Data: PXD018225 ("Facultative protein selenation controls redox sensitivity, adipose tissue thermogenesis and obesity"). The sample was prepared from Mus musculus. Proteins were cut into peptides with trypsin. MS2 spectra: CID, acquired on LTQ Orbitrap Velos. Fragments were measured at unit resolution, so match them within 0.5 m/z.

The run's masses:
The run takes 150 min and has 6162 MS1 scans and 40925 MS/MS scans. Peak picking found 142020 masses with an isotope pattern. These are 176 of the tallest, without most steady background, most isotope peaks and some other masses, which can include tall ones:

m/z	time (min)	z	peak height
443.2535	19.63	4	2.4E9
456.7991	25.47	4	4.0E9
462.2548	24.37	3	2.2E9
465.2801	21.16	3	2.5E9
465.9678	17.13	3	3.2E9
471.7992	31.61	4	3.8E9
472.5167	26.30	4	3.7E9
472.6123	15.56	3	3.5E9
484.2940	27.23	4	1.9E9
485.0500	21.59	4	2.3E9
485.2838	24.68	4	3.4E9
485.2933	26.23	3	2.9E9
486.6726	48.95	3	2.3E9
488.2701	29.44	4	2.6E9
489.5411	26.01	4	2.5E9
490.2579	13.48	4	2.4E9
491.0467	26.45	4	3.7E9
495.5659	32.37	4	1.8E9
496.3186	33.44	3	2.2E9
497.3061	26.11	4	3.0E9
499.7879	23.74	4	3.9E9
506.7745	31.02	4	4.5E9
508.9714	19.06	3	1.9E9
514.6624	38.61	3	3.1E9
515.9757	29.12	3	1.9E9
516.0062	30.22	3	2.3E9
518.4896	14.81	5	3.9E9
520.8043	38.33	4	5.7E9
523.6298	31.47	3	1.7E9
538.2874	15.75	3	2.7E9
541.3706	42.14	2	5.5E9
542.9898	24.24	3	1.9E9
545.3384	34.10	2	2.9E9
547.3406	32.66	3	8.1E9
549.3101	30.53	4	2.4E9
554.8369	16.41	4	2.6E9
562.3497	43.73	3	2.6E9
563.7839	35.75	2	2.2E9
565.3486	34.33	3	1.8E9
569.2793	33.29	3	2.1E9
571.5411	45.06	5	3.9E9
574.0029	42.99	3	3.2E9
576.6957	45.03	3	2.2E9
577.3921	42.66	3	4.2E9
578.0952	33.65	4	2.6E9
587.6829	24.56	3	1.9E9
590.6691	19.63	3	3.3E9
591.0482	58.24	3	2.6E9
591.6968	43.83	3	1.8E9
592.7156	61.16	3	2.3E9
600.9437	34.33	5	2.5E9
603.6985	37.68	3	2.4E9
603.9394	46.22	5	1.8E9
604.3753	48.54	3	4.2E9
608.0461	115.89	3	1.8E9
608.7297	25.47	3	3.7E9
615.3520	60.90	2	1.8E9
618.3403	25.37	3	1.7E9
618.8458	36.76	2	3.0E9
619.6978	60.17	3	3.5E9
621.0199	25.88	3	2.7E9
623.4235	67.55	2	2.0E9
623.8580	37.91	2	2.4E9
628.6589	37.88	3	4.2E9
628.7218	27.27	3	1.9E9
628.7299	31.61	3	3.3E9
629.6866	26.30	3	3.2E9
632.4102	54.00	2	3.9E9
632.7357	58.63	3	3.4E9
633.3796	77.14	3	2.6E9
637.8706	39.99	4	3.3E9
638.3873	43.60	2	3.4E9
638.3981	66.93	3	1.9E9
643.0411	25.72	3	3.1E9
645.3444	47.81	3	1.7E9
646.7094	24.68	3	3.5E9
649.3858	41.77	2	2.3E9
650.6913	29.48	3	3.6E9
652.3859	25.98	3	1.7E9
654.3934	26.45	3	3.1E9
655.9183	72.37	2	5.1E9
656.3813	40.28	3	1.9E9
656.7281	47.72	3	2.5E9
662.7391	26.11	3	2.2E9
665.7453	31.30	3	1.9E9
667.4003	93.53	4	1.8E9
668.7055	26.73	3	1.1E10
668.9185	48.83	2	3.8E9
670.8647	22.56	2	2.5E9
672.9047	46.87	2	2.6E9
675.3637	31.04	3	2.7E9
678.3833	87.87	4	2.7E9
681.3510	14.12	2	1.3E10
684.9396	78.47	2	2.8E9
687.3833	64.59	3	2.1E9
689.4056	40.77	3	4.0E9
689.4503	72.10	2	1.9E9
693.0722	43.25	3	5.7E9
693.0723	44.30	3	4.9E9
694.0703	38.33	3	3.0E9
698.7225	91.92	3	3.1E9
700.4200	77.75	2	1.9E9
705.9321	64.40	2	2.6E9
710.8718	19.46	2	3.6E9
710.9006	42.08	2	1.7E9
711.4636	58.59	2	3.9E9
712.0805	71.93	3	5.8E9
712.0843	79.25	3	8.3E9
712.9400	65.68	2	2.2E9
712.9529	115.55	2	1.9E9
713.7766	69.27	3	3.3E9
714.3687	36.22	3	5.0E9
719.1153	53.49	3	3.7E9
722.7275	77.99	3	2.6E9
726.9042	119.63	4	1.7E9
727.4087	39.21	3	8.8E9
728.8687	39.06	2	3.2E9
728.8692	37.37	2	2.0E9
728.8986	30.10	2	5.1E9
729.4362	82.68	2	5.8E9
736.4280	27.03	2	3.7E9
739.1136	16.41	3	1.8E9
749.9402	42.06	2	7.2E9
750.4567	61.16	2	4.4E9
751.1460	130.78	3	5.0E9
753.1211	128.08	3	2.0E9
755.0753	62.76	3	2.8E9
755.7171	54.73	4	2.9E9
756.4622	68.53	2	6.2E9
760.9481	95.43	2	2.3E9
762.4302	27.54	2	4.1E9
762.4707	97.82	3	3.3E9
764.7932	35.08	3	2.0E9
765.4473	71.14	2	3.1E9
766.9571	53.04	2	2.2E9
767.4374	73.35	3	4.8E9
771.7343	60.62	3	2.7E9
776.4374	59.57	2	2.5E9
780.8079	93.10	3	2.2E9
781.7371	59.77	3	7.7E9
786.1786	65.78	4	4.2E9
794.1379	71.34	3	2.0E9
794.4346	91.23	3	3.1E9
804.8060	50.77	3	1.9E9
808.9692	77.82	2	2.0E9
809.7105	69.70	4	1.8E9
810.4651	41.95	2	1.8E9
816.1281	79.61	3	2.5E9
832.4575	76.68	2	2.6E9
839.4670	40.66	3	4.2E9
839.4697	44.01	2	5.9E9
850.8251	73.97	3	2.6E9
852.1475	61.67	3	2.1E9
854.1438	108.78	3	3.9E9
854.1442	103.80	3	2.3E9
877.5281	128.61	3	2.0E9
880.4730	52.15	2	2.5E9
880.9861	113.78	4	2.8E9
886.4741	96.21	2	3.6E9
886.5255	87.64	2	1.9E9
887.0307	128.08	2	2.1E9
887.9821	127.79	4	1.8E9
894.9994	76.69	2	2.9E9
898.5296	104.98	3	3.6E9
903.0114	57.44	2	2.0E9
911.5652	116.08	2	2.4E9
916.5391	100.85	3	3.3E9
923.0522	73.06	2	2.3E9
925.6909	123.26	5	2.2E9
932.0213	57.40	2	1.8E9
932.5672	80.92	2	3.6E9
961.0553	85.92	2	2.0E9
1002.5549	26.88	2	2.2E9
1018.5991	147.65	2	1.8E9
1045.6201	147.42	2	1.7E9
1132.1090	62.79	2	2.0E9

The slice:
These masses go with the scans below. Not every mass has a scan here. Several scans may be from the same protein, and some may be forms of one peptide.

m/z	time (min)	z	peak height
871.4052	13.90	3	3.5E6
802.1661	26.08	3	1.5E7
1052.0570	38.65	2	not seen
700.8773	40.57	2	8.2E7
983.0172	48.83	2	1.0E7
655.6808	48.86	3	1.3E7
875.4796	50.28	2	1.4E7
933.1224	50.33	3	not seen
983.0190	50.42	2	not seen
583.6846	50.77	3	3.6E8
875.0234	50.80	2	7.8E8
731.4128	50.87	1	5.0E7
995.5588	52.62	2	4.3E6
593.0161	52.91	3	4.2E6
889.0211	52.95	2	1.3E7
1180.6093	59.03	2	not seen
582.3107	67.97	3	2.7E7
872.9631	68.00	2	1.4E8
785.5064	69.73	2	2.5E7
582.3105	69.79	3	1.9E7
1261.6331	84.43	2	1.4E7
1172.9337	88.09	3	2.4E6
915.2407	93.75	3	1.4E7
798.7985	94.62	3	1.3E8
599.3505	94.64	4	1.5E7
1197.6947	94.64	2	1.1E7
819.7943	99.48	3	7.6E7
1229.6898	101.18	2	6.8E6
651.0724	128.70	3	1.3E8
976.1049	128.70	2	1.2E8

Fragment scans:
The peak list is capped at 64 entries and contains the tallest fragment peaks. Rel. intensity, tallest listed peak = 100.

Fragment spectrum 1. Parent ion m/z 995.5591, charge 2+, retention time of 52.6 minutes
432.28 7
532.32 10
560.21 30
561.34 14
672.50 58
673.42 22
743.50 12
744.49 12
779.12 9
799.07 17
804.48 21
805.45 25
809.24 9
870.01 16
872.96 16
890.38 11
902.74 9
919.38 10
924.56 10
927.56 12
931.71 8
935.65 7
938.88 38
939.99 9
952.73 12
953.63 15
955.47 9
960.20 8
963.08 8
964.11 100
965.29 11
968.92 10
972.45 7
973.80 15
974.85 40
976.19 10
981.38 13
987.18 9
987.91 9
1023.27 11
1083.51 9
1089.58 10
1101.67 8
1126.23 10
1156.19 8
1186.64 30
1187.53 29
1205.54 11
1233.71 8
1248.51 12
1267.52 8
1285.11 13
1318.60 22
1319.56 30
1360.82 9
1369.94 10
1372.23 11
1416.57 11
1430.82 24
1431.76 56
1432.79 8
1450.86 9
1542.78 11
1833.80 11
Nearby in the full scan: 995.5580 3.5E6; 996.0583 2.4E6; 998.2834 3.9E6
Leading candidate: [TMT6plex]-MAQPFPAQFAPQAK[TMT6plex]
Reliability: 0.99
Peak annotations: 672.50 y(4), 1186.64 y(9), 560.21 b(3), 1430.82 y(11), 673.42 y(4) isotope, 1318.60 b(10), 804.48 b(5), 561.34 b(3) isotope, 743.50 y(5), 890.38 y(6), 1089.58 y(8), 532.32 a(3), 955.47 b(7)-NH3, 1083.51 b(8)-NH3, 972.45 b(7), 432.28 b(2)

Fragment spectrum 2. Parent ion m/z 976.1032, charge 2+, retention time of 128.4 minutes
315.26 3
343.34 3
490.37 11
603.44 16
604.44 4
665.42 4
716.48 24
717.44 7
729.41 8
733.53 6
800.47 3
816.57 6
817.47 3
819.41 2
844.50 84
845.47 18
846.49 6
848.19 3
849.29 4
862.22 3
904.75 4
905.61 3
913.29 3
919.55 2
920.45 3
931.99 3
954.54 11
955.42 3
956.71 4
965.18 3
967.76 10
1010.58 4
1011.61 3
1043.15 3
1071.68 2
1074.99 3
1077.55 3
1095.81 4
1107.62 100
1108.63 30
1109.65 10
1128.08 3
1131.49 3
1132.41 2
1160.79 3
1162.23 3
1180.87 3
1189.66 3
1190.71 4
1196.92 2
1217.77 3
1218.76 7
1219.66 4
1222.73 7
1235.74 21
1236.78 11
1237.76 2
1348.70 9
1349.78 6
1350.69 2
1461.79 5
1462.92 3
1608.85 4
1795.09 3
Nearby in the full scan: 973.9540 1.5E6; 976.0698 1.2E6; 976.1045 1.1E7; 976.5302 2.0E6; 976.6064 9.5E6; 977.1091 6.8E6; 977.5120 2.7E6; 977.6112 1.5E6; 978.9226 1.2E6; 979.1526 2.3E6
Leading candidate: [TMT6plex]-LFLLQPPLAPSGLSLR
Reliability: 0.99
Peak annotations: 1107.62 y(11), 844.50 b(5), 1108.63 y(11) isotope, 716.48 b(4), 1235.74 y(12), 845.47 b(5) isotope, 603.44 b(3), 490.37 b(2), 1236.78 y(12) isotope, 1348.70 y(13), 729.41 y(7), 717.44 b(4) isotope, 1218.76 y(12)-NH3, 1222.73 b(9), 1349.78 y(13) isotope, 816.57 a(5), 1461.79 y(14), 1608.85 y(15), 1219.66 y(12)-NH3 isotope, 604.44 b(3) isotope, 343.34 b(1), 1462.92 y(14) isotope, 800.47 y(8), 315.26 a(1), 1217.77 y(12)-H2O

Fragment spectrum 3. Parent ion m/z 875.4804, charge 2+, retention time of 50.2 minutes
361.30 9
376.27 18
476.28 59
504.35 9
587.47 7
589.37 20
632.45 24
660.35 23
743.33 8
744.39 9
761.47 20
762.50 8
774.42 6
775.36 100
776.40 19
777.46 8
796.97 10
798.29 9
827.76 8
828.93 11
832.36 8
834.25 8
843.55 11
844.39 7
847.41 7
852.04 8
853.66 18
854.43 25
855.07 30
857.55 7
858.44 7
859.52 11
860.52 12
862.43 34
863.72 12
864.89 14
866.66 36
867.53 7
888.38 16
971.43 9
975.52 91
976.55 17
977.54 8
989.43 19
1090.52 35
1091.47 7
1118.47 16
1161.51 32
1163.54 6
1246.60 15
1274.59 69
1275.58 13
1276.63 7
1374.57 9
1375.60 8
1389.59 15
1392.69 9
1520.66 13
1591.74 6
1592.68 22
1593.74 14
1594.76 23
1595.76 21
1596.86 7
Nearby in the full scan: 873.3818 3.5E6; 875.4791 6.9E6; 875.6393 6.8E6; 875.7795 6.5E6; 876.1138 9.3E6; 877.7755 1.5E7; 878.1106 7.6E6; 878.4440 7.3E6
Leading candidate: [TMT6plex]-MDLADLTEQQK[TMT6plex]
Reliability: 0.99
Peak annotations: 775.36 b(5), 975.52 y(6), 1274.59 y(9), 476.28 b(2), 866.66 p-H2O^2, 1090.52 y(7), 862.43 y(5), 1161.51 y(8), 632.45 y(3), 660.35 b(4), 589.37 b(3), 761.47 y(4), 776.40 b(5) isotope, 989.43 b(7), 376.27 y(1), 976.55 y(6) isotope, 1118.47 b(8), 888.38 b(6), 1246.60 b(9), 1389.59 y(10), 1275.58 y(9) isotope, 971.43 b(7)-H2O, 361.30 b(1), 1374.57 b(10), 744.39 y(4)-NH3, 504.35 y(2), 762.50 y(4) isotope, 743.33 y(4)-H2O, 1375.60 b(10) isotope, 1091.47 y(7) isotope

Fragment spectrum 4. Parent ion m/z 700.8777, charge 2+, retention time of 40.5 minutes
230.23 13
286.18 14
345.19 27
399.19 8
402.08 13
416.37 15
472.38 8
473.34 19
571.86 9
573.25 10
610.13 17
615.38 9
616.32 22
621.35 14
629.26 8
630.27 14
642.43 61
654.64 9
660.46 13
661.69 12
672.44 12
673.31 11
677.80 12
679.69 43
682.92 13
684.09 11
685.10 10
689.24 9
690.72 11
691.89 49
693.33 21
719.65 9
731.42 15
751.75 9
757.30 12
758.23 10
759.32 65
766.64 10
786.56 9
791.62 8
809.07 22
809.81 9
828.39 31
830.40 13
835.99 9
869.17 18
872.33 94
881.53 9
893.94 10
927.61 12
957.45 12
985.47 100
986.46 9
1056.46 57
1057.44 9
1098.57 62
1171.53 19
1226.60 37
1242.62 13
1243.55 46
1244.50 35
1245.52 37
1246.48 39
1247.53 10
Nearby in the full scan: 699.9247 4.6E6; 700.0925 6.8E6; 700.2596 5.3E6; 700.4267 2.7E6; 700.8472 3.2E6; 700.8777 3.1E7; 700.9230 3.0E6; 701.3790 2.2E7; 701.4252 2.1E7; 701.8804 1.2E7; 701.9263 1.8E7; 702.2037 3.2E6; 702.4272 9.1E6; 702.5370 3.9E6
Leading candidate: [TMT6plex]-DC[Nethylmaleimide]GELILQR
Reliability: 0.99
Peak annotations: 985.47 b(6), 872.33 b(5), 759.32 b(4), 1098.57 b(7), 642.43 y(5), 1056.46 y(8), 691.89 p-H2O^2, 1226.60 b(8), 828.39 y(7), 345.19 b(1), 416.37 y(3), 286.18 y(2)-NH3, 630.27 b(3), 957.45 a(6), 573.25 b(2), 986.46 b(6) isotope, 1057.44 y(8) isotope, 399.19 y(3)-NH3

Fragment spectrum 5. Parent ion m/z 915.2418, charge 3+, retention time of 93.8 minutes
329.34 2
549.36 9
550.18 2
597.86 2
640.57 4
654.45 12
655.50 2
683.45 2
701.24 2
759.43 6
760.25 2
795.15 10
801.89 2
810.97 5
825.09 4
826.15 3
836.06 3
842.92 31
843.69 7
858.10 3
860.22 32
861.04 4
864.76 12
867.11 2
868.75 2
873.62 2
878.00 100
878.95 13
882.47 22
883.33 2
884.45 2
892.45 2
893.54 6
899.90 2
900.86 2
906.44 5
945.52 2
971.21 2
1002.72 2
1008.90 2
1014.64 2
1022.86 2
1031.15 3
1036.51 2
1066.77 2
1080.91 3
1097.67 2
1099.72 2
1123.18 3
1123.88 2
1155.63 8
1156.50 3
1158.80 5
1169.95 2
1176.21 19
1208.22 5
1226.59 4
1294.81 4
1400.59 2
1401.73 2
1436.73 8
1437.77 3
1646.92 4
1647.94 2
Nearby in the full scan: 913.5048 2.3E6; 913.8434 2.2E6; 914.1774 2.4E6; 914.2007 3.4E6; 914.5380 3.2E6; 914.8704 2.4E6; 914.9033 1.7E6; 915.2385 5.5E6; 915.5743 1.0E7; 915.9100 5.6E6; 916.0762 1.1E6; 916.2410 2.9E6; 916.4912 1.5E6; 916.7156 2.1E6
Leading candidate: [TMT6plex]-VVALAGK[TMT6plex]PLPIAPSLAAAQQLTR
Reliability: 0.99
Peak annotations: 878.00 b(14)-H2O^2, 654.45 b(9)^2, 795.15 b(12)^2, 549.36 b(7)^2, 1155.63 y(11), 1436.73 y(14), 759.43 b(11)^2, 1158.80 y(21)^2, 1208.22 y(22)^2, 1646.92 y(16), 1226.59 y(12), 1031.15 y(18)^2, 1437.77 y(14) isotope, 1123.18 y(20)^2, 1156.50 y(11) isotope, 1097.67 b(7), 1647.94 y(16) isotope, 683.45 b(5)

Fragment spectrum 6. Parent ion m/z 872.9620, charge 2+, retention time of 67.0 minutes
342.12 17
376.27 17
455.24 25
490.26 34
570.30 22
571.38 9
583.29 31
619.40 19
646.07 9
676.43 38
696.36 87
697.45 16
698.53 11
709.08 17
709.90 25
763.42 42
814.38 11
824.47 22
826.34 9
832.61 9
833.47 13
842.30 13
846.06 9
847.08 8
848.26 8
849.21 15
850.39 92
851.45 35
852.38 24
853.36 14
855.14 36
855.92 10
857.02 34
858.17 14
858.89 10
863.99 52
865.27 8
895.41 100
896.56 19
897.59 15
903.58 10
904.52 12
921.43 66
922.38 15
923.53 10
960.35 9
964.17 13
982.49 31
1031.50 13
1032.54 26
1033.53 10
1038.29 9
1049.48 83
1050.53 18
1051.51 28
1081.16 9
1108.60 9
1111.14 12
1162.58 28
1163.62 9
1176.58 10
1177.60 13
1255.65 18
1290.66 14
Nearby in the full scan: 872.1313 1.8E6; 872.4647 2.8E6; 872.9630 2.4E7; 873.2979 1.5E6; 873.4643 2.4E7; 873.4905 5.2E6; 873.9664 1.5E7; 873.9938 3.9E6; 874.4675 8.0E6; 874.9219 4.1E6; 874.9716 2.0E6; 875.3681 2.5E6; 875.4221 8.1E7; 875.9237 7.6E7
Leading candidate: C[Nethylmaleimide]LLQIQASSGENK[TMT6plex]
Reliability: 0.99
Peak annotations: 895.41 b(7), 850.39 y(6), 696.36 b(5), 1049.48 y(8), 921.43 y(7), 863.99 p-H2O^2, 763.42 y(5), 676.43 y(4), 851.45 y(6) isotope, 490.26 y(2), 583.29 b(4), 982.49 b(8), 1051.51 b(9)-H2O, 1162.58 y(9), 1032.54 y(8)-NH3, 455.24 b(3), 824.47 b(6), 896.56 b(7) isotope, 619.40 y(3), 1255.65 b(11), 1050.53 y(8) isotope, 342.12 b(2), 376.27 y(1), 697.45 b(5) isotope, 922.38 y(7) isotope, 1290.66 y(10), 1031.50 y(8)-H2O, 1033.53 y(8)-NH3 isotope, 646.07 y(10)^2, 1163.62 y(9) isotope, 1108.60 b(10)-H2O

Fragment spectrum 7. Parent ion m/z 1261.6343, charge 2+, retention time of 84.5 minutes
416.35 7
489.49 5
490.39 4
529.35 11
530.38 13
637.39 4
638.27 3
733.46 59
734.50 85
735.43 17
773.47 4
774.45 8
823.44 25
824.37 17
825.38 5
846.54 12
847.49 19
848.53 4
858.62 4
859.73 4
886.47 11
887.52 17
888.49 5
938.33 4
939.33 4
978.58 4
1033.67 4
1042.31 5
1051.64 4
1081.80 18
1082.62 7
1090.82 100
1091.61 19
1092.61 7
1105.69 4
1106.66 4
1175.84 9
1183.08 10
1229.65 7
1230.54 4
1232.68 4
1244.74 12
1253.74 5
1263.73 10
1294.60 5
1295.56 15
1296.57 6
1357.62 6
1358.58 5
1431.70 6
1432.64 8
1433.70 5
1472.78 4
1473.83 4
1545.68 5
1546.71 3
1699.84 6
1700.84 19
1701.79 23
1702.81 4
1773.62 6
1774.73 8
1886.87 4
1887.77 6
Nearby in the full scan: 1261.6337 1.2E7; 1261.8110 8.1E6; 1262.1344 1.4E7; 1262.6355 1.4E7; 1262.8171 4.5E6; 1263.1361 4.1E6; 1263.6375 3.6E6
Leading candidate: [TMT6plex]-NPPVLC[Nethylmaleimide]LHGWLDNANSFDR
Reliability: 0.99
Peak annotations: 733.46 b(5)-NH3, 823.44 y(7), 824.37 y(7) isotope, 1431.70 y(12), 1699.84 b(12), 1294.60 y(11), 637.39 b(4), 1051.64 y(9), 938.33 y(8), 978.58 b(6)

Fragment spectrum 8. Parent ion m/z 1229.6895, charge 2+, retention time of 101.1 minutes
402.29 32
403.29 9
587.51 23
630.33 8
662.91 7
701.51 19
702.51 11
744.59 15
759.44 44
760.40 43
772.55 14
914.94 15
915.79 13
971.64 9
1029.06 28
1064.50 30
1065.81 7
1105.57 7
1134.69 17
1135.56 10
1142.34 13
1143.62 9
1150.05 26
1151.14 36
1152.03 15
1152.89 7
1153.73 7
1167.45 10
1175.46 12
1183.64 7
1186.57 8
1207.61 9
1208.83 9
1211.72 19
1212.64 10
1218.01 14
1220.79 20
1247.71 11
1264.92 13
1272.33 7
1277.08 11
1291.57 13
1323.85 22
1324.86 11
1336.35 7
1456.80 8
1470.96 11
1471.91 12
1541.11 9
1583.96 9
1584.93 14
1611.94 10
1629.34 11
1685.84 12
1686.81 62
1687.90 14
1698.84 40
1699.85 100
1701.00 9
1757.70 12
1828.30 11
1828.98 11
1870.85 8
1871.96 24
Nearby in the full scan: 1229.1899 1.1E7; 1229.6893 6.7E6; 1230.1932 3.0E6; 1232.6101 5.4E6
Leading candidate: [TMT6plex]-K[TMT6plex]NAPC[Nethylmaleimide]ILFIDEIDAVGR via the M+1 peak
Reliability: 0.60
Competing matches: [TMT6plex]-K[TMT6plex]N[Deamidated]APC[Nethylmaleimide]ILFIDEIDAVGR, probability 0.35
The 1 Da shift has two readings: isotope or deamidation.
Peak annotations (top candidate): 759.44 y(7), 1698.84 b(10), 402.29 y(4), 1064.50 b(14)^2, 587.51 b(1), 1323.85 b(7), 701.51 b(2), 1134.69 y(10), 744.59 a(3), 772.55 b(3), 1142.34 b(16)^2, 1685.84 y(14), 1471.91 b(8) isotope, 1470.96 b(8), 1324.86 b(7) isotope, 1247.71 y(11), 702.51 b(2) isotope, 1135.56 y(10) isotope, 403.29 y(4) isotope, 1583.96 b(9), 630.33 y(6), 1870.85 y(16)

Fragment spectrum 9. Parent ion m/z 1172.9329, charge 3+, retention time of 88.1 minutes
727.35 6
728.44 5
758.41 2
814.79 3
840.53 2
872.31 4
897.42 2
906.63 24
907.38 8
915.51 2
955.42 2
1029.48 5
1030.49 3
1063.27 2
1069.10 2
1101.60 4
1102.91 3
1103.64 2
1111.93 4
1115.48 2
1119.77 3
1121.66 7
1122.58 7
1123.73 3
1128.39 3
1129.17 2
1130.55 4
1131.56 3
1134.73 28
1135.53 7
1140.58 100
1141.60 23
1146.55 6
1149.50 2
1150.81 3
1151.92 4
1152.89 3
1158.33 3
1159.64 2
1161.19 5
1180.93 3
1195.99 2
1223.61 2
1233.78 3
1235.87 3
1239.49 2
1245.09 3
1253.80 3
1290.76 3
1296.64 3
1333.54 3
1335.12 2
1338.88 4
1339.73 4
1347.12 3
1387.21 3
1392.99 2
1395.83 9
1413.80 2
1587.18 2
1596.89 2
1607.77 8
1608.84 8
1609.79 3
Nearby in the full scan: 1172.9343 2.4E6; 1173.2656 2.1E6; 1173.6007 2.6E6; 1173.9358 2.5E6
Leading candidate: [TMT6plex]-DSFTFSDEK[TMT6plex]LNS[Phospho]PTNSSPALLPSAVTPR
Reliability: 0.65
Competing matches: [TMT6plex]-DSFTFSDEK[TMT6plex]LNSPTNSS[Phospho]PALLPSAVTPR, probability 0.20
These differ only in where the modification sits.
Peak annotations (top candidate): 1140.58 p-H3PO4^3, 906.63 b(12)-H3PO4^2, 1395.83 b(21)^2, 1607.77 y(16), 1608.84 y(16) isotope, 1121.66 y(11), 727.35 y(7), 1029.48 b(7), 1296.64 y(23)-H3PO4^2, 1233.78 b(19)-H3PO4^2, 1030.49 b(7) isotope, 1103.64 y(11)-H2O, 840.53 y(8), 1149.50 b(17)-H3PO4^2

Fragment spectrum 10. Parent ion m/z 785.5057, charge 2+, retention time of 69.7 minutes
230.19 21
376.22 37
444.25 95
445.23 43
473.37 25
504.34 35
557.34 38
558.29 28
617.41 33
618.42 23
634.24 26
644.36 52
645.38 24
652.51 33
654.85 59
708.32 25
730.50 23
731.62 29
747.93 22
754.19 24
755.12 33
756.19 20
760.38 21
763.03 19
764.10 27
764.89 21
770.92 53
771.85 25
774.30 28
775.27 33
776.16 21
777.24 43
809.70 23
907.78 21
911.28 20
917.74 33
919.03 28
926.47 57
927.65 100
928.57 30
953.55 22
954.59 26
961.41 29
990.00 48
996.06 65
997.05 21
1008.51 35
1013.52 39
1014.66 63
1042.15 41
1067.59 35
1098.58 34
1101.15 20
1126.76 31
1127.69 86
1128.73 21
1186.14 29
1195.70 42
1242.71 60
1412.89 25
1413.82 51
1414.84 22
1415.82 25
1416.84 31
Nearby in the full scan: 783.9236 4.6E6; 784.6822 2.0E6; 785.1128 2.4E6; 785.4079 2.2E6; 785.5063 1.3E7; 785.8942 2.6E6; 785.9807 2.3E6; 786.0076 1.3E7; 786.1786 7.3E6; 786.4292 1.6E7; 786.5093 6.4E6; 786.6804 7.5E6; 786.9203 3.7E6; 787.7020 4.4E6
Leading candidate: [TMT6plex]-VDISPVLLQK[TMT6plex]
Reliability: 0.99
Peak annotations: 444.25 b(2), 926.47 y(6), 644.36 b(4), 1013.52 y(7), 557.34 b(3), 376.22 y(1), 504.34 y(2), 617.41 y(3), 1126.76 y(8), 645.38 b(4) isotope, 730.50 y(4), 953.55 b(7)

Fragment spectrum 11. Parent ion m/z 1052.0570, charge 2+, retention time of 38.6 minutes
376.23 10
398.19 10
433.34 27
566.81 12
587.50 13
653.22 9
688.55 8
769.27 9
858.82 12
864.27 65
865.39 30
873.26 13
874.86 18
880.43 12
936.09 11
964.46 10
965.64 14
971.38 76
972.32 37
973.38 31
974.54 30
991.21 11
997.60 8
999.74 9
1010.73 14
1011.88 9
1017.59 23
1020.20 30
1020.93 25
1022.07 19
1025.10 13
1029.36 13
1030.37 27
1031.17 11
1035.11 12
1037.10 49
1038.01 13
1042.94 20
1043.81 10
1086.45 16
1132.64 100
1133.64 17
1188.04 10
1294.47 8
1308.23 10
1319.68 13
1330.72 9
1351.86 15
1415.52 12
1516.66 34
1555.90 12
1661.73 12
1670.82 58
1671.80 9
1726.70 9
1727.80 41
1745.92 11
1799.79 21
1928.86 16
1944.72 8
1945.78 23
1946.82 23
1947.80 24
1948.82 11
Leading candidate: [TMT6plex]-K[TMT6plex]TSLEDFYLDEER
Reliability: 0.99
Peak annotations: 1132.64 b(6), 971.38 y(7), 1670.82 b(10), 972.32 y(7) isotope, 1516.66 y(12), 1017.59 b(5), 1799.79 b(11), 1042.94 p-H2O^2, 1133.64 b(6) isotope, 1086.45 y(8), 1928.86 b(12), 587.50 b(1), 1555.90 b(9), 566.81 b(6)^2, 1415.52 y(11), 1671.80 b(10) isotope, 999.74 b(5)-H2O, 688.55 b(2)

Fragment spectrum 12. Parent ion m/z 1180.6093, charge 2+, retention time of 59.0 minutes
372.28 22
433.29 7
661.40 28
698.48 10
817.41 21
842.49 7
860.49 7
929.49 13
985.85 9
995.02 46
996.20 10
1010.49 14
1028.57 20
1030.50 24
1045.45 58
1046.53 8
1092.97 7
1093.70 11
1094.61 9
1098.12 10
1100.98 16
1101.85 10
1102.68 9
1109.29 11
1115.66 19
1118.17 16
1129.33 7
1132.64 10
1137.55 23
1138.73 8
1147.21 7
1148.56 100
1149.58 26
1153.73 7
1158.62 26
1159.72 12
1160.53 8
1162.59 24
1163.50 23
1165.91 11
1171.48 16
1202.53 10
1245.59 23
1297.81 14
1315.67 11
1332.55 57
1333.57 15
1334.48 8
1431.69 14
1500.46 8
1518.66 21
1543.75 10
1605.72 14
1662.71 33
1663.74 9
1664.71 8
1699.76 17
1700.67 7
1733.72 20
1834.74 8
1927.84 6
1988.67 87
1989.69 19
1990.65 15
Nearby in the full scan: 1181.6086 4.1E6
Leading candidate: [TMT6plex]-AAPGTAGSSVSSIC[Nethylmaleimide]GVC[Nethylmaleimide]GK[TMT6plex]
Reliability: 0.99
Peak annotations: 1988.67 y(17), 1045.45 y(6), 1332.55 y(9), 995.02 y(17)^2, 1662.71 y(13), 661.40 y(3), 1158.62 y(7), 1030.50 y(18)^2, 1245.59 y(8), 372.28 b(2), 817.41 y(5), 1518.66 y(11), 1028.57 b(10), 1733.72 y(14), 1989.69 y(17) isotope, 1115.66 b(11), 1699.76 b(16), 1171.48 p-H2O^2, 1333.57 y(9) isotope, 1431.69 y(10), 1010.49 b(10)-H2O, 1605.72 y(12), 929.49 b(9), 1159.72 y(7) isotope, 1315.67 b(13), 1202.53 b(12), 698.48 b(6), 1543.75 b(14), 1663.74 y(13) isotope, 1046.53 y(6) isotope, 1834.74 y(15), 1500.46 y(11)-H2O, 1700.67 b(16) isotope, 842.49 b(8), 433.29 y(2), 1927.84 b(17)

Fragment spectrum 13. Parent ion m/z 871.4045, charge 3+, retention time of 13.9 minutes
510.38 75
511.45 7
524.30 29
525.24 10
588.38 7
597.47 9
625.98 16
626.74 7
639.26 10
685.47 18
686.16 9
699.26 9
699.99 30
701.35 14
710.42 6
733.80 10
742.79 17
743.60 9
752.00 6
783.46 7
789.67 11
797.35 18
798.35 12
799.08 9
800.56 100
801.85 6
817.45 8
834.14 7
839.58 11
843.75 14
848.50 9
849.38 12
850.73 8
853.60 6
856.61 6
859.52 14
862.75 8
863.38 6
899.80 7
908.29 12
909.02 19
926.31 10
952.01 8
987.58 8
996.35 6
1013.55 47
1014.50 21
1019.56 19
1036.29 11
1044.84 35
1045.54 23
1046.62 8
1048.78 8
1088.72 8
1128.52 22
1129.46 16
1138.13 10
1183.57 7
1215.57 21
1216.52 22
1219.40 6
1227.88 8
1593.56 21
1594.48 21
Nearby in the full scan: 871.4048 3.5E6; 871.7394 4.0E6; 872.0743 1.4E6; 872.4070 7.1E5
Leading candidate: [TMT6plex]-RSSASVSDSSGFSDSESADSVYR
Reliability: 0.99
Peak annotations: 800.56 b(14)^2, 510.38 b(8)^2, 1013.55 y(9), 1044.84 b(19)^2, 524.30 y(4), 1128.52 y(10), 1594.48 y(15) isotope, 1215.57 y(11), 1014.50 y(9) isotope, 1593.56 y(15), 1019.56 b(8), 797.35 y(7) or y(15)^2, 742.79 b(13)^2, 1129.46 y(10) isotope, 625.98 b(11)^2, 701.35 y(13)-H2O^2 or b(5)-NH3, 525.24 y(4) isotope, 639.26 y(5), 926.31 y(8), 1138.13 b(21)^2, 699.26 b(12)^2, 597.47 b(10)^2, 987.58 b(18)^2, 952.01 b(17)^2, 817.45 b(6), 996.35 y(9)-NH3

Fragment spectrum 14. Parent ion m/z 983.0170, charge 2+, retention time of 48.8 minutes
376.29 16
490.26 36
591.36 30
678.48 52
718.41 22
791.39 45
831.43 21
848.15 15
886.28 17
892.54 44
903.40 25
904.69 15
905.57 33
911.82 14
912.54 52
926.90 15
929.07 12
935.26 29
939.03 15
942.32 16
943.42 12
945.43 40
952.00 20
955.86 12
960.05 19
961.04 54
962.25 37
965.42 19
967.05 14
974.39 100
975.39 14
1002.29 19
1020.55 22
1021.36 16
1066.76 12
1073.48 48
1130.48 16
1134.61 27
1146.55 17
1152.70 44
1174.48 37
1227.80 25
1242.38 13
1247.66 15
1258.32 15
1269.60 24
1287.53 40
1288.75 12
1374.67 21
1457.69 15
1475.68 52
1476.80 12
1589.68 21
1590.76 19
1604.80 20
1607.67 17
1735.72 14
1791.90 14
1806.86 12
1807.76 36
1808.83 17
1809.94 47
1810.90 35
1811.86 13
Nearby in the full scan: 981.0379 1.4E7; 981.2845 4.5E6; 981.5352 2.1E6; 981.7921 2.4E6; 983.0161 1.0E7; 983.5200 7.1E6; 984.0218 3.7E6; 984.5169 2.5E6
Leading candidate: [TMT6plex]-MEC[Nethylmaleimide]LNQTLSTNK[TMT6plex]
Reliability: 0.99
Peak annotations: 974.39 p-H2O^2, 678.48 y(4), 1475.68 y(10) or b(10), 1073.48 b(6), 791.39 y(5), 892.54 y(6), 1287.53 b(8), 945.43 b(5), 1174.48 b(7), 490.26 y(2) or b(2), 591.36 y(3), 1134.61 y(8), 1269.60 b(8)-H2O, 1020.55 y(7), 718.41 b(3), 831.43 b(4), 1589.68 b(11), 1374.67 b(9), 1604.80 y(11), 1590.76 b(11) isotope, 1146.55 a(7), 376.29 y(1), 1021.36 y(7) isotope, 1247.66 y(9), 1457.69 b(10)-H2O

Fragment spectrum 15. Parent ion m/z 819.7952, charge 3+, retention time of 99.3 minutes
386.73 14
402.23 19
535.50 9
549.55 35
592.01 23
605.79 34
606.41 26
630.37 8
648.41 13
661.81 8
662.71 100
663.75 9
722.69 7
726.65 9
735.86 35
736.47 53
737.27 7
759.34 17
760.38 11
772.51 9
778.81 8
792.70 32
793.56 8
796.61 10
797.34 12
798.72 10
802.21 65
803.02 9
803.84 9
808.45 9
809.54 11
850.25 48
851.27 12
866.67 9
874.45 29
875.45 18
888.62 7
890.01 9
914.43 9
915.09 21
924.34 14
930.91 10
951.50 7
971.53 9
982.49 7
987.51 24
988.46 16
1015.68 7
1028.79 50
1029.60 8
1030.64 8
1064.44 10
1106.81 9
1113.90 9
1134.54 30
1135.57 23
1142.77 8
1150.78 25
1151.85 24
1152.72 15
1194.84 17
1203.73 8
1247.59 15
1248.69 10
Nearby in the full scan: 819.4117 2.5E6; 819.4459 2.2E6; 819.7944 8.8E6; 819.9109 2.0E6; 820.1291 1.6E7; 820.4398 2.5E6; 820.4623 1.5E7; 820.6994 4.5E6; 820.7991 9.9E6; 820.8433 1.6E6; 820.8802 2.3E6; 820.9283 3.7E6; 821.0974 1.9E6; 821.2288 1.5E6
Leading candidate: [TMT6plex]-K[TMT6plex]NAPC[Nethylmaleimide]ILFIDEIDAVGR
Reliability: 0.99
Peak annotations: 662.71 b(7)^2, 1028.79 b(13)^2, 850.25 b(10)^2, 735.86 b(8)^2, 549.55 b(5)^2, 605.79 b(6)^2, 792.70 b(9)^2, 1134.54 y(10), 874.45 y(8), 987.51 y(9), 1135.57 y(10) isotope, 402.23 y(4), 875.45 y(8) isotope, 759.34 y(7), 988.46 y(9) isotope, 1247.59 y(11), 386.73 b(3)^2, 760.38 y(7) isotope, 1248.69 y(11) isotope, 1113.90 b(15)^2, 971.53 b(12)^2, 772.51 b(3), 914.43 b(11)^2, 630.37 y(6)

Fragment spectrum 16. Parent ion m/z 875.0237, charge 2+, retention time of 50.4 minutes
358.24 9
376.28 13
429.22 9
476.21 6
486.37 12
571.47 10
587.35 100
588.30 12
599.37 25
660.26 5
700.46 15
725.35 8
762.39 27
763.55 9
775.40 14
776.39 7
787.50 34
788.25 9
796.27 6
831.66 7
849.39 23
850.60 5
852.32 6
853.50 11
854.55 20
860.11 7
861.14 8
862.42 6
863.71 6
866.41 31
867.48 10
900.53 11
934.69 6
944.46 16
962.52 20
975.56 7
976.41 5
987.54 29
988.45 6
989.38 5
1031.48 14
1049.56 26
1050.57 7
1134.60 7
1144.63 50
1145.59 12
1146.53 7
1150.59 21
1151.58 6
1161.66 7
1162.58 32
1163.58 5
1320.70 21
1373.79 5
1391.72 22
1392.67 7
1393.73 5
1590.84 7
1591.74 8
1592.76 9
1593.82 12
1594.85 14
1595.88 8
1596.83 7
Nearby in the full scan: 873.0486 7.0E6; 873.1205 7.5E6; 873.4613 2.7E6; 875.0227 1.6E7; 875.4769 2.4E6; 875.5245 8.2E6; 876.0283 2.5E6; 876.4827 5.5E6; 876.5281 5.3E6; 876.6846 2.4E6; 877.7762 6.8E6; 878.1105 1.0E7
Leading candidate: [TMT6plex]-QAGLYSISLPNK[TMT6plex]
Reliability: 0.99
Peak annotations: 587.35 y(3), 1144.63 b(9)-H2O, 787.50 y(5), 1162.58 b(9), 866.41 p-H2O^2, 987.54 y(7), 762.39 b(5), 1049.56 b(8), 599.37 b(4), 849.39 b(6), 1391.72 y(11), 1150.59 y(8), 1320.70 y(10), 962.52 b(7), 944.46 b(7)-H2O, 700.46 y(4), 1031.48 b(8)-H2O, 376.28 y(1), 486.37 b(3), 588.30 y(3) isotope, 900.53 y(6), 763.55 b(5) isotope, 358.24 b(1), 429.22 b(2), 1050.57 b(8) isotope, 1134.60 a(9), 1392.67 y(11) isotope, 1151.58 y(8) isotope, 988.45 y(7) isotope, 1163.58 b(9) isotope

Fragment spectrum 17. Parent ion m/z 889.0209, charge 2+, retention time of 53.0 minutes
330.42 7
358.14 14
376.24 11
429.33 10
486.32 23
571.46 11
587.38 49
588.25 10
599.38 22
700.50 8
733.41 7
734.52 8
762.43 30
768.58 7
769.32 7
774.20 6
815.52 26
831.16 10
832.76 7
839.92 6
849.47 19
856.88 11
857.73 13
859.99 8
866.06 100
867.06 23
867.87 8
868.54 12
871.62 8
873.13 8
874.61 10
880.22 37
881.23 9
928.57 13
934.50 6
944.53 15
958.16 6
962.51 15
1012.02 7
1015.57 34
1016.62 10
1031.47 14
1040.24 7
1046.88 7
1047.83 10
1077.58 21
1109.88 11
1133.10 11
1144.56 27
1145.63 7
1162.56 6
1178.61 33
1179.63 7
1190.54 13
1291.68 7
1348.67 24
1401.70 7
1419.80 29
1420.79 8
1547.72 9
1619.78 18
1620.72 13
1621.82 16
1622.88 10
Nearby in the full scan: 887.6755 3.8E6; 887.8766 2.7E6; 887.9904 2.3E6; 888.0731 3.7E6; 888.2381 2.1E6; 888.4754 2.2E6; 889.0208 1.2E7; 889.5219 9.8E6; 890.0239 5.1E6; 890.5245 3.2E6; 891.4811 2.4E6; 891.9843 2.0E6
Compared with scan 16, the neutral mass is about 27.99 Da heavier. The peaks in common include that scan's b(3), b(4), b(5), b(6), b(7), y(1), y(3) and y(4). Shifted by that mass: that scan's b(8) to 1077.58, b(9) to 1190.54, y(5) to 815.52, y(6) to 928.57, y(7) to 1015.57.
Leading candidate: [TMT6plex]-QAGLYSIS[Formyl]LPNK[TMT6plex]
Reliability: 0.90
Peak annotations: 587.38 y(3), 880.22 p-H2O^2, 1015.57 y(7), 1178.61 y(8), 762.43 b(5), 1419.80 y(11), 815.52 y(5), 1348.67 y(10), 486.32 b(3), 599.38 b(4), 1077.58 b(8), 849.47 b(6), 944.53 b(7)-H2O, 962.51 b(7), 358.14 b(1), 928.57 y(6), 1190.54 b(9), 571.46 a(4), 376.24 y(1), 588.25 y(3) isotope, 1016.62 y(7) isotope, 429.33 b(2), 1420.79 y(11) isotope, 734.52 a(5), 700.50 y(4), 1179.63 y(8) isotope, 1291.68 y(9), 934.50 a(7)

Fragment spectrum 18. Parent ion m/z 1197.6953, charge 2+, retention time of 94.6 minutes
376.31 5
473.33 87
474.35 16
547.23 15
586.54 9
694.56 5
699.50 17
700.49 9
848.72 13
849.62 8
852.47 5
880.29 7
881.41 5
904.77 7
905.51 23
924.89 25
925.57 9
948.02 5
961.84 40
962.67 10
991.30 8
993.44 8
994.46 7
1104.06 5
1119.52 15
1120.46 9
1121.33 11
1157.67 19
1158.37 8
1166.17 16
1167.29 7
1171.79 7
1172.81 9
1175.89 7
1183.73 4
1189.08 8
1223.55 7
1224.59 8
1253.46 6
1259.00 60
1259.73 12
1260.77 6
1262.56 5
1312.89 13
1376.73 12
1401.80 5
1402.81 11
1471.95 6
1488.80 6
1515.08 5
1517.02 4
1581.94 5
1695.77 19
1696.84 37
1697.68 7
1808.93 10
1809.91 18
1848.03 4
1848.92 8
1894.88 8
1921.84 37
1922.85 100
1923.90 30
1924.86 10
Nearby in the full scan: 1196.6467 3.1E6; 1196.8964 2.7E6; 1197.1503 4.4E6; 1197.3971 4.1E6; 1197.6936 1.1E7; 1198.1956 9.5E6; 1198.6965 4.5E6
Leading candidate: [TMT6plex]-MADFWLTEK[TMT6plex]DLIPK[TMT6plex]
Reliability: 0.99
Peak annotations: 473.33 y(2), 961.84 b(12)^2, 1921.84 b(12), 924.89 y(11)^2, 1695.77 b(10), 699.50 y(4), 474.35 y(2) isotope, 547.23 b(3), 1808.93 b(11), 700.49 y(4) isotope, 586.54 y(3), 993.44 b(6), 1223.55 b(8), 880.29 b(5), 1171.79 y(6), 376.31 y(1), 1401.80 y(8), 852.47 a(5), 881.41 b(5) isotope, 1848.03 y(11)

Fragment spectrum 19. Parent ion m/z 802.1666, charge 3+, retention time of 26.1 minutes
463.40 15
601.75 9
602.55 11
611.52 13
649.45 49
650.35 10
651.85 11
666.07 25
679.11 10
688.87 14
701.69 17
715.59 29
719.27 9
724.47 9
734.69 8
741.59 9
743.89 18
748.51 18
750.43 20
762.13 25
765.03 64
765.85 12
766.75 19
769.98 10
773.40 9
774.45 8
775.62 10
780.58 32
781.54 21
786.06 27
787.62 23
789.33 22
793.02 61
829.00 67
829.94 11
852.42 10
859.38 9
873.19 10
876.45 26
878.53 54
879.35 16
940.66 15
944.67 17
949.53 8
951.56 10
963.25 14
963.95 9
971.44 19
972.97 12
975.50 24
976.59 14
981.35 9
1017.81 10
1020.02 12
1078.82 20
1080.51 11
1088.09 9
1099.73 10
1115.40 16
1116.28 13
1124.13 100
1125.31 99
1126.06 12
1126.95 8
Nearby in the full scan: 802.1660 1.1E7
Leading candidate: [TMT6plex]-K[TMT6plex]K[TMT6plex]EEQVVQVWSK[TMT6plex]
Reliability: 0.99
Peak annotations: 829.00 b(8)^2, 765.03 b(7)^2, 878.53 b(9)^2, 649.45 y(3), 715.59 b(6)^2, 876.45 y(5), 975.50 y(6), 748.51 y(4), 944.67 b(2), 463.40 y(2), 976.59 y(6) isotope, 650.35 y(3) isotope, 601.75 y(8)^2 or b(4)^2

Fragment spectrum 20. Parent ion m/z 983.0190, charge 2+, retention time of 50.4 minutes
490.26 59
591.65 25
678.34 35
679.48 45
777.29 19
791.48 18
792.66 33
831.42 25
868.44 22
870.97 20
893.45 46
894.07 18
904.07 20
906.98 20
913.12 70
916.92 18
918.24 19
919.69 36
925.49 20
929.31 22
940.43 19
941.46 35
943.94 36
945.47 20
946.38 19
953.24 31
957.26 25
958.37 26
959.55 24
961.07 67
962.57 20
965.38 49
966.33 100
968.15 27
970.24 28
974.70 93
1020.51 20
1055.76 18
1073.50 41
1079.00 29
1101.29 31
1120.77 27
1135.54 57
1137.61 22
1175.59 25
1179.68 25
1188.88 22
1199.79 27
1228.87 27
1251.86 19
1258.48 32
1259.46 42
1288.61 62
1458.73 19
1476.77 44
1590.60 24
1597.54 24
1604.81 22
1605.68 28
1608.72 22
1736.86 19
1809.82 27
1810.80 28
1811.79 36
Same precursor as scan 14, but 2 min later. The peaks in common include that scan's b(4), b(5), b(6), y(4), y(5), y(7) and y(11).
Leading candidate: [TMT6plex]-MEC[Nethylmaleimide]LNQTLSTNK[TMT6plex]
Reliability: 0.90
Peak annotations: 490.26 y(2) or b(2), 1073.50 b(6), 678.34 y(4), 831.42 b(4), 1604.81 y(11), 1020.51 y(7), 945.47 b(5), 1458.73 b(10)-NH3 or y(10)-NH3, 791.48 y(5)

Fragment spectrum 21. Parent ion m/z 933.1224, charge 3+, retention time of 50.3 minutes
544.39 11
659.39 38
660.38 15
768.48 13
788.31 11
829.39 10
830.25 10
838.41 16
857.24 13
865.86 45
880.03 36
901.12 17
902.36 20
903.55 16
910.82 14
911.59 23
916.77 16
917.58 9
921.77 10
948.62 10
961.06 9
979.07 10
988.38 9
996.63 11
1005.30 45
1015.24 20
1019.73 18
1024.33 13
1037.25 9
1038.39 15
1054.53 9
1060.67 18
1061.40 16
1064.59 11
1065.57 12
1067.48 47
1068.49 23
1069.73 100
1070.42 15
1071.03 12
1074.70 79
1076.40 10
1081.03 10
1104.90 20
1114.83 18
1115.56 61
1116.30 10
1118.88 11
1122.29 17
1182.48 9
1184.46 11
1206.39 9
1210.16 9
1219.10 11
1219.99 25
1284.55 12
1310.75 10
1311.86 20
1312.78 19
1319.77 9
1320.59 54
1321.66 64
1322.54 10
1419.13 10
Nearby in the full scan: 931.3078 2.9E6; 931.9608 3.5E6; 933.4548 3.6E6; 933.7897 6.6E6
Leading candidate: [TMT6plex]-EANDENYGPGPSLRPPNVAC[Nethylmaleimide]WR via the M+1 peak
Reliability: 0.85
Competing matches: [TMT6plex]-EANDENYGPGPSLRPPN[Deamidated]VAC[Nethylmaleimide]WR, probability 0.10
The 1 Da shift has two readings: isotope or deamidation.
Peak annotations (top candidate): 1069.73 y(18)^2, 1067.48 y(8), 1005.30 y(17)^2, 865.86 b(14)^2, 659.39 b(4), 1068.49 y(8) isotope, 1311.86 b(21)^2, 1104.90 b(19)^2, 902.36 b(6), 1019.73 b(17)^2, 1122.29 b(8), 1065.57 b(7), 788.31 b(5), 544.39 b(3)

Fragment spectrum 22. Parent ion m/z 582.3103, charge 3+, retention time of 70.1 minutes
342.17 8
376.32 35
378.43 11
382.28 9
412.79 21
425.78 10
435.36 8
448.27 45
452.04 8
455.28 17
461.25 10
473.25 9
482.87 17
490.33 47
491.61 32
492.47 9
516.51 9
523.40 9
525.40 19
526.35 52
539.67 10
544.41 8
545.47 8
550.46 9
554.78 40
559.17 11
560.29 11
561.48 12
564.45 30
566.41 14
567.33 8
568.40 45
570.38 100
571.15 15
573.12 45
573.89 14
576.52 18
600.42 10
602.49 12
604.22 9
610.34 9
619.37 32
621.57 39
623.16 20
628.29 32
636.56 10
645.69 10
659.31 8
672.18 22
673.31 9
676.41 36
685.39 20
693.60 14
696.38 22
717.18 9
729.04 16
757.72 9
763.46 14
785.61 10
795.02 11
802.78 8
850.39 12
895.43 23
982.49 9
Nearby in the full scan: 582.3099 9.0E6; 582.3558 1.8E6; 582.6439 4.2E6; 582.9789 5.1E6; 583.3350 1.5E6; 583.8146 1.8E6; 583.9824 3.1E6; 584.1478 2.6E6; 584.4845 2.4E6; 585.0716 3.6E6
Same neutral mass as scan 6, in a different charge state, but 3 min later. Shared peaks include scan 6's b(7), b(8), y(1), y(2), y(3), y(4), y(5) and y(6).
Leading candidate: C[Nethylmaleimide]LLQIQASSGENK[TMT6plex]
Reliability: 0.99
Peak annotations: 526.35 b(9)-H2O^2, 490.33 y(2), 448.27 b(7)^2, 554.78 b(10)-H2O^2, 676.41 y(4), 376.32 y(1), 619.37 y(3), 491.61 b(8)^2, 628.29 b(11)^2, 895.43 b(7), 696.38 b(5), 412.79 b(6)^2, 685.39 b(12)^2, 525.40 y(8)^2, 576.52 p-H2O^3, 455.28 b(3), 763.46 y(5), 850.39 y(6), 425.78 y(6)^2, 461.25 y(7)^2, 982.49 b(8), 473.25 y(2)-NH3, 342.17 b(2), 659.31 y(4)-NH3

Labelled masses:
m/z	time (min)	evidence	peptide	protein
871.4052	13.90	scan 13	[TMT6plex]-RSSASVSDSSGFSDSESADSVYR	Rgcc
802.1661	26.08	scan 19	[TMT6plex]-K[TMT6plex]K[TMT6plex]EEQVVQVWSK[TMT6plex]	Prrc2c
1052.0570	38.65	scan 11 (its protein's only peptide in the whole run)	[TMT6plex]-K[TMT6plex]TSLEDFYLDEER	SERPINF1 of Bos taurus, a contaminant (rests on one peptide)
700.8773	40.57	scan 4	[TMT6plex]-DC[Nethylmaleimide]GELILQR	Serhl
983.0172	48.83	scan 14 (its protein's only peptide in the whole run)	[TMT6plex]-MEC[Nethylmaleimide]LNQTLSTNK[TMT6plex]	Abhd18 (rests on one peptide)
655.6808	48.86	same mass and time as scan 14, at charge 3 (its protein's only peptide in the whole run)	[TMT6plex]-MEC[Nethylmaleimide]LNQTLSTNK[TMT6plex]	Abhd18 (rests on one peptide)
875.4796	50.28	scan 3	[TMT6plex]-MDLADLTEQQK[TMT6plex]	Mtg1
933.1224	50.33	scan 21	[TMT6plex]-EANDENYGPGPSLRPPNVAC[Nethylmaleimide]WR via the M+1 peak	Prrc2c
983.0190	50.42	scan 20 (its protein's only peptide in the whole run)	[TMT6plex]-MEC[Nethylmaleimide]LNQTLSTNK[TMT6plex]	Abhd18 (rests on one peptide)
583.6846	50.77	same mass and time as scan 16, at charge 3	[TMT6plex]-QAGLYSISLPNK[TMT6plex]	Hacd2
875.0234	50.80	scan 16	[TMT6plex]-QAGLYSISLPNK[TMT6plex]	Hacd2
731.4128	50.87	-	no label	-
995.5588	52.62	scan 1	[TMT6plex]-MAQPFPAQFAPQAK[TMT6plex]	a variant or close relative of Prrc2c
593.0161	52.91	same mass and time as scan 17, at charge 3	[TMT6plex]-QAGLYSIS[Formyl]LPNK[TMT6plex]	Hacd2
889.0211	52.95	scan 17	[TMT6plex]-QAGLYSIS[Formyl]LPNK[TMT6plex]	Hacd2
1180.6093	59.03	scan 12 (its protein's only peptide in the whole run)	[TMT6plex]-AAPGTAGSSVSSIC[Nethylmaleimide]GVC[Nethylmaleimide]GK[TMT6plex]	Micall2 (rests on one peptide)
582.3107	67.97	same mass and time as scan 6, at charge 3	C[Nethylmaleimide]LLQIQASSGENK[TMT6plex]	Slc25a20
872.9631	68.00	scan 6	C[Nethylmaleimide]LLQIQASSGENK[TMT6plex]	Slc25a20
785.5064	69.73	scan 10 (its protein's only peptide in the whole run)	[TMT6plex]-VDISPVLLQK[TMT6plex]	Mre11 (rests on one peptide)
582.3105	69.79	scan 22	C[Nethylmaleimide]LLQIQASSGENK[TMT6plex]	Slc25a20
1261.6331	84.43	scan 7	[TMT6plex]-NPPVLC[Nethylmaleimide]LHGWLDNANSFDR	Serhl
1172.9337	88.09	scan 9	[TMT6plex]-DSFTFSDEK[TMT6plex]LNS[Phospho]PTNSSPALLPSAVTPR (site uncertain)	Rgcc
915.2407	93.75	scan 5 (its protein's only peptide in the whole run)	[TMT6plex]-VVALAGK[TMT6plex]PLPIAPSLAAAQQLTR	Atp13a2 (rests on one peptide)
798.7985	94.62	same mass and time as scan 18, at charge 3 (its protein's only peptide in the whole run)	[TMT6plex]-MADFWLTEK[TMT6plex]DLIPK[TMT6plex]	Mrpl17 (rests on one peptide)
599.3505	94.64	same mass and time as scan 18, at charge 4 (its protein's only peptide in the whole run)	[TMT6plex]-MADFWLTEK[TMT6plex]DLIPK[TMT6plex]	Mrpl17 (rests on one peptide)
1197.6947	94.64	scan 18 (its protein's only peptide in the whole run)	[TMT6plex]-MADFWLTEK[TMT6plex]DLIPK[TMT6plex]	Mrpl17 (rests on one peptide)
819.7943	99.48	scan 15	[TMT6plex]-K[TMT6plex]NAPC[Nethylmaleimide]ILFIDEIDAVGR	Afg3l2
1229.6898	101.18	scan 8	[TMT6plex]-K[TMT6plex]NAPC[Nethylmaleimide]ILFIDEIDAVGR via the M+1 peak (uncertain)	Afg3l2
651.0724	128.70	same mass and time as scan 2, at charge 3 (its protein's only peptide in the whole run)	[TMT6plex]-LFLLQPPLAPSGLSLR	Rhbdd2 (rests on one peptide)
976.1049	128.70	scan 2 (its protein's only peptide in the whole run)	[TMT6plex]-LFLLQPPLAPSGLSLR	Rhbdd2 (rests on one peptide)

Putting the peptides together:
- Scans 1, 19 and 21: 3 peptides of Protein PRRC2C (Prrc2c, Q3TLH4) or of its close relatives.
- Scans 4 and 7: 2 peptides of Serine hydrolase-like protein (Serhl, Q9EPB5). These scans cover residues 26-44 and 184-192 of its 311 residues.
- Scans 9 and 13: 2 peptides of Regulator of cell cycle RGCC (Rgcc, Q9DBX1). These scans cover residues 63-113 of its 137 residues.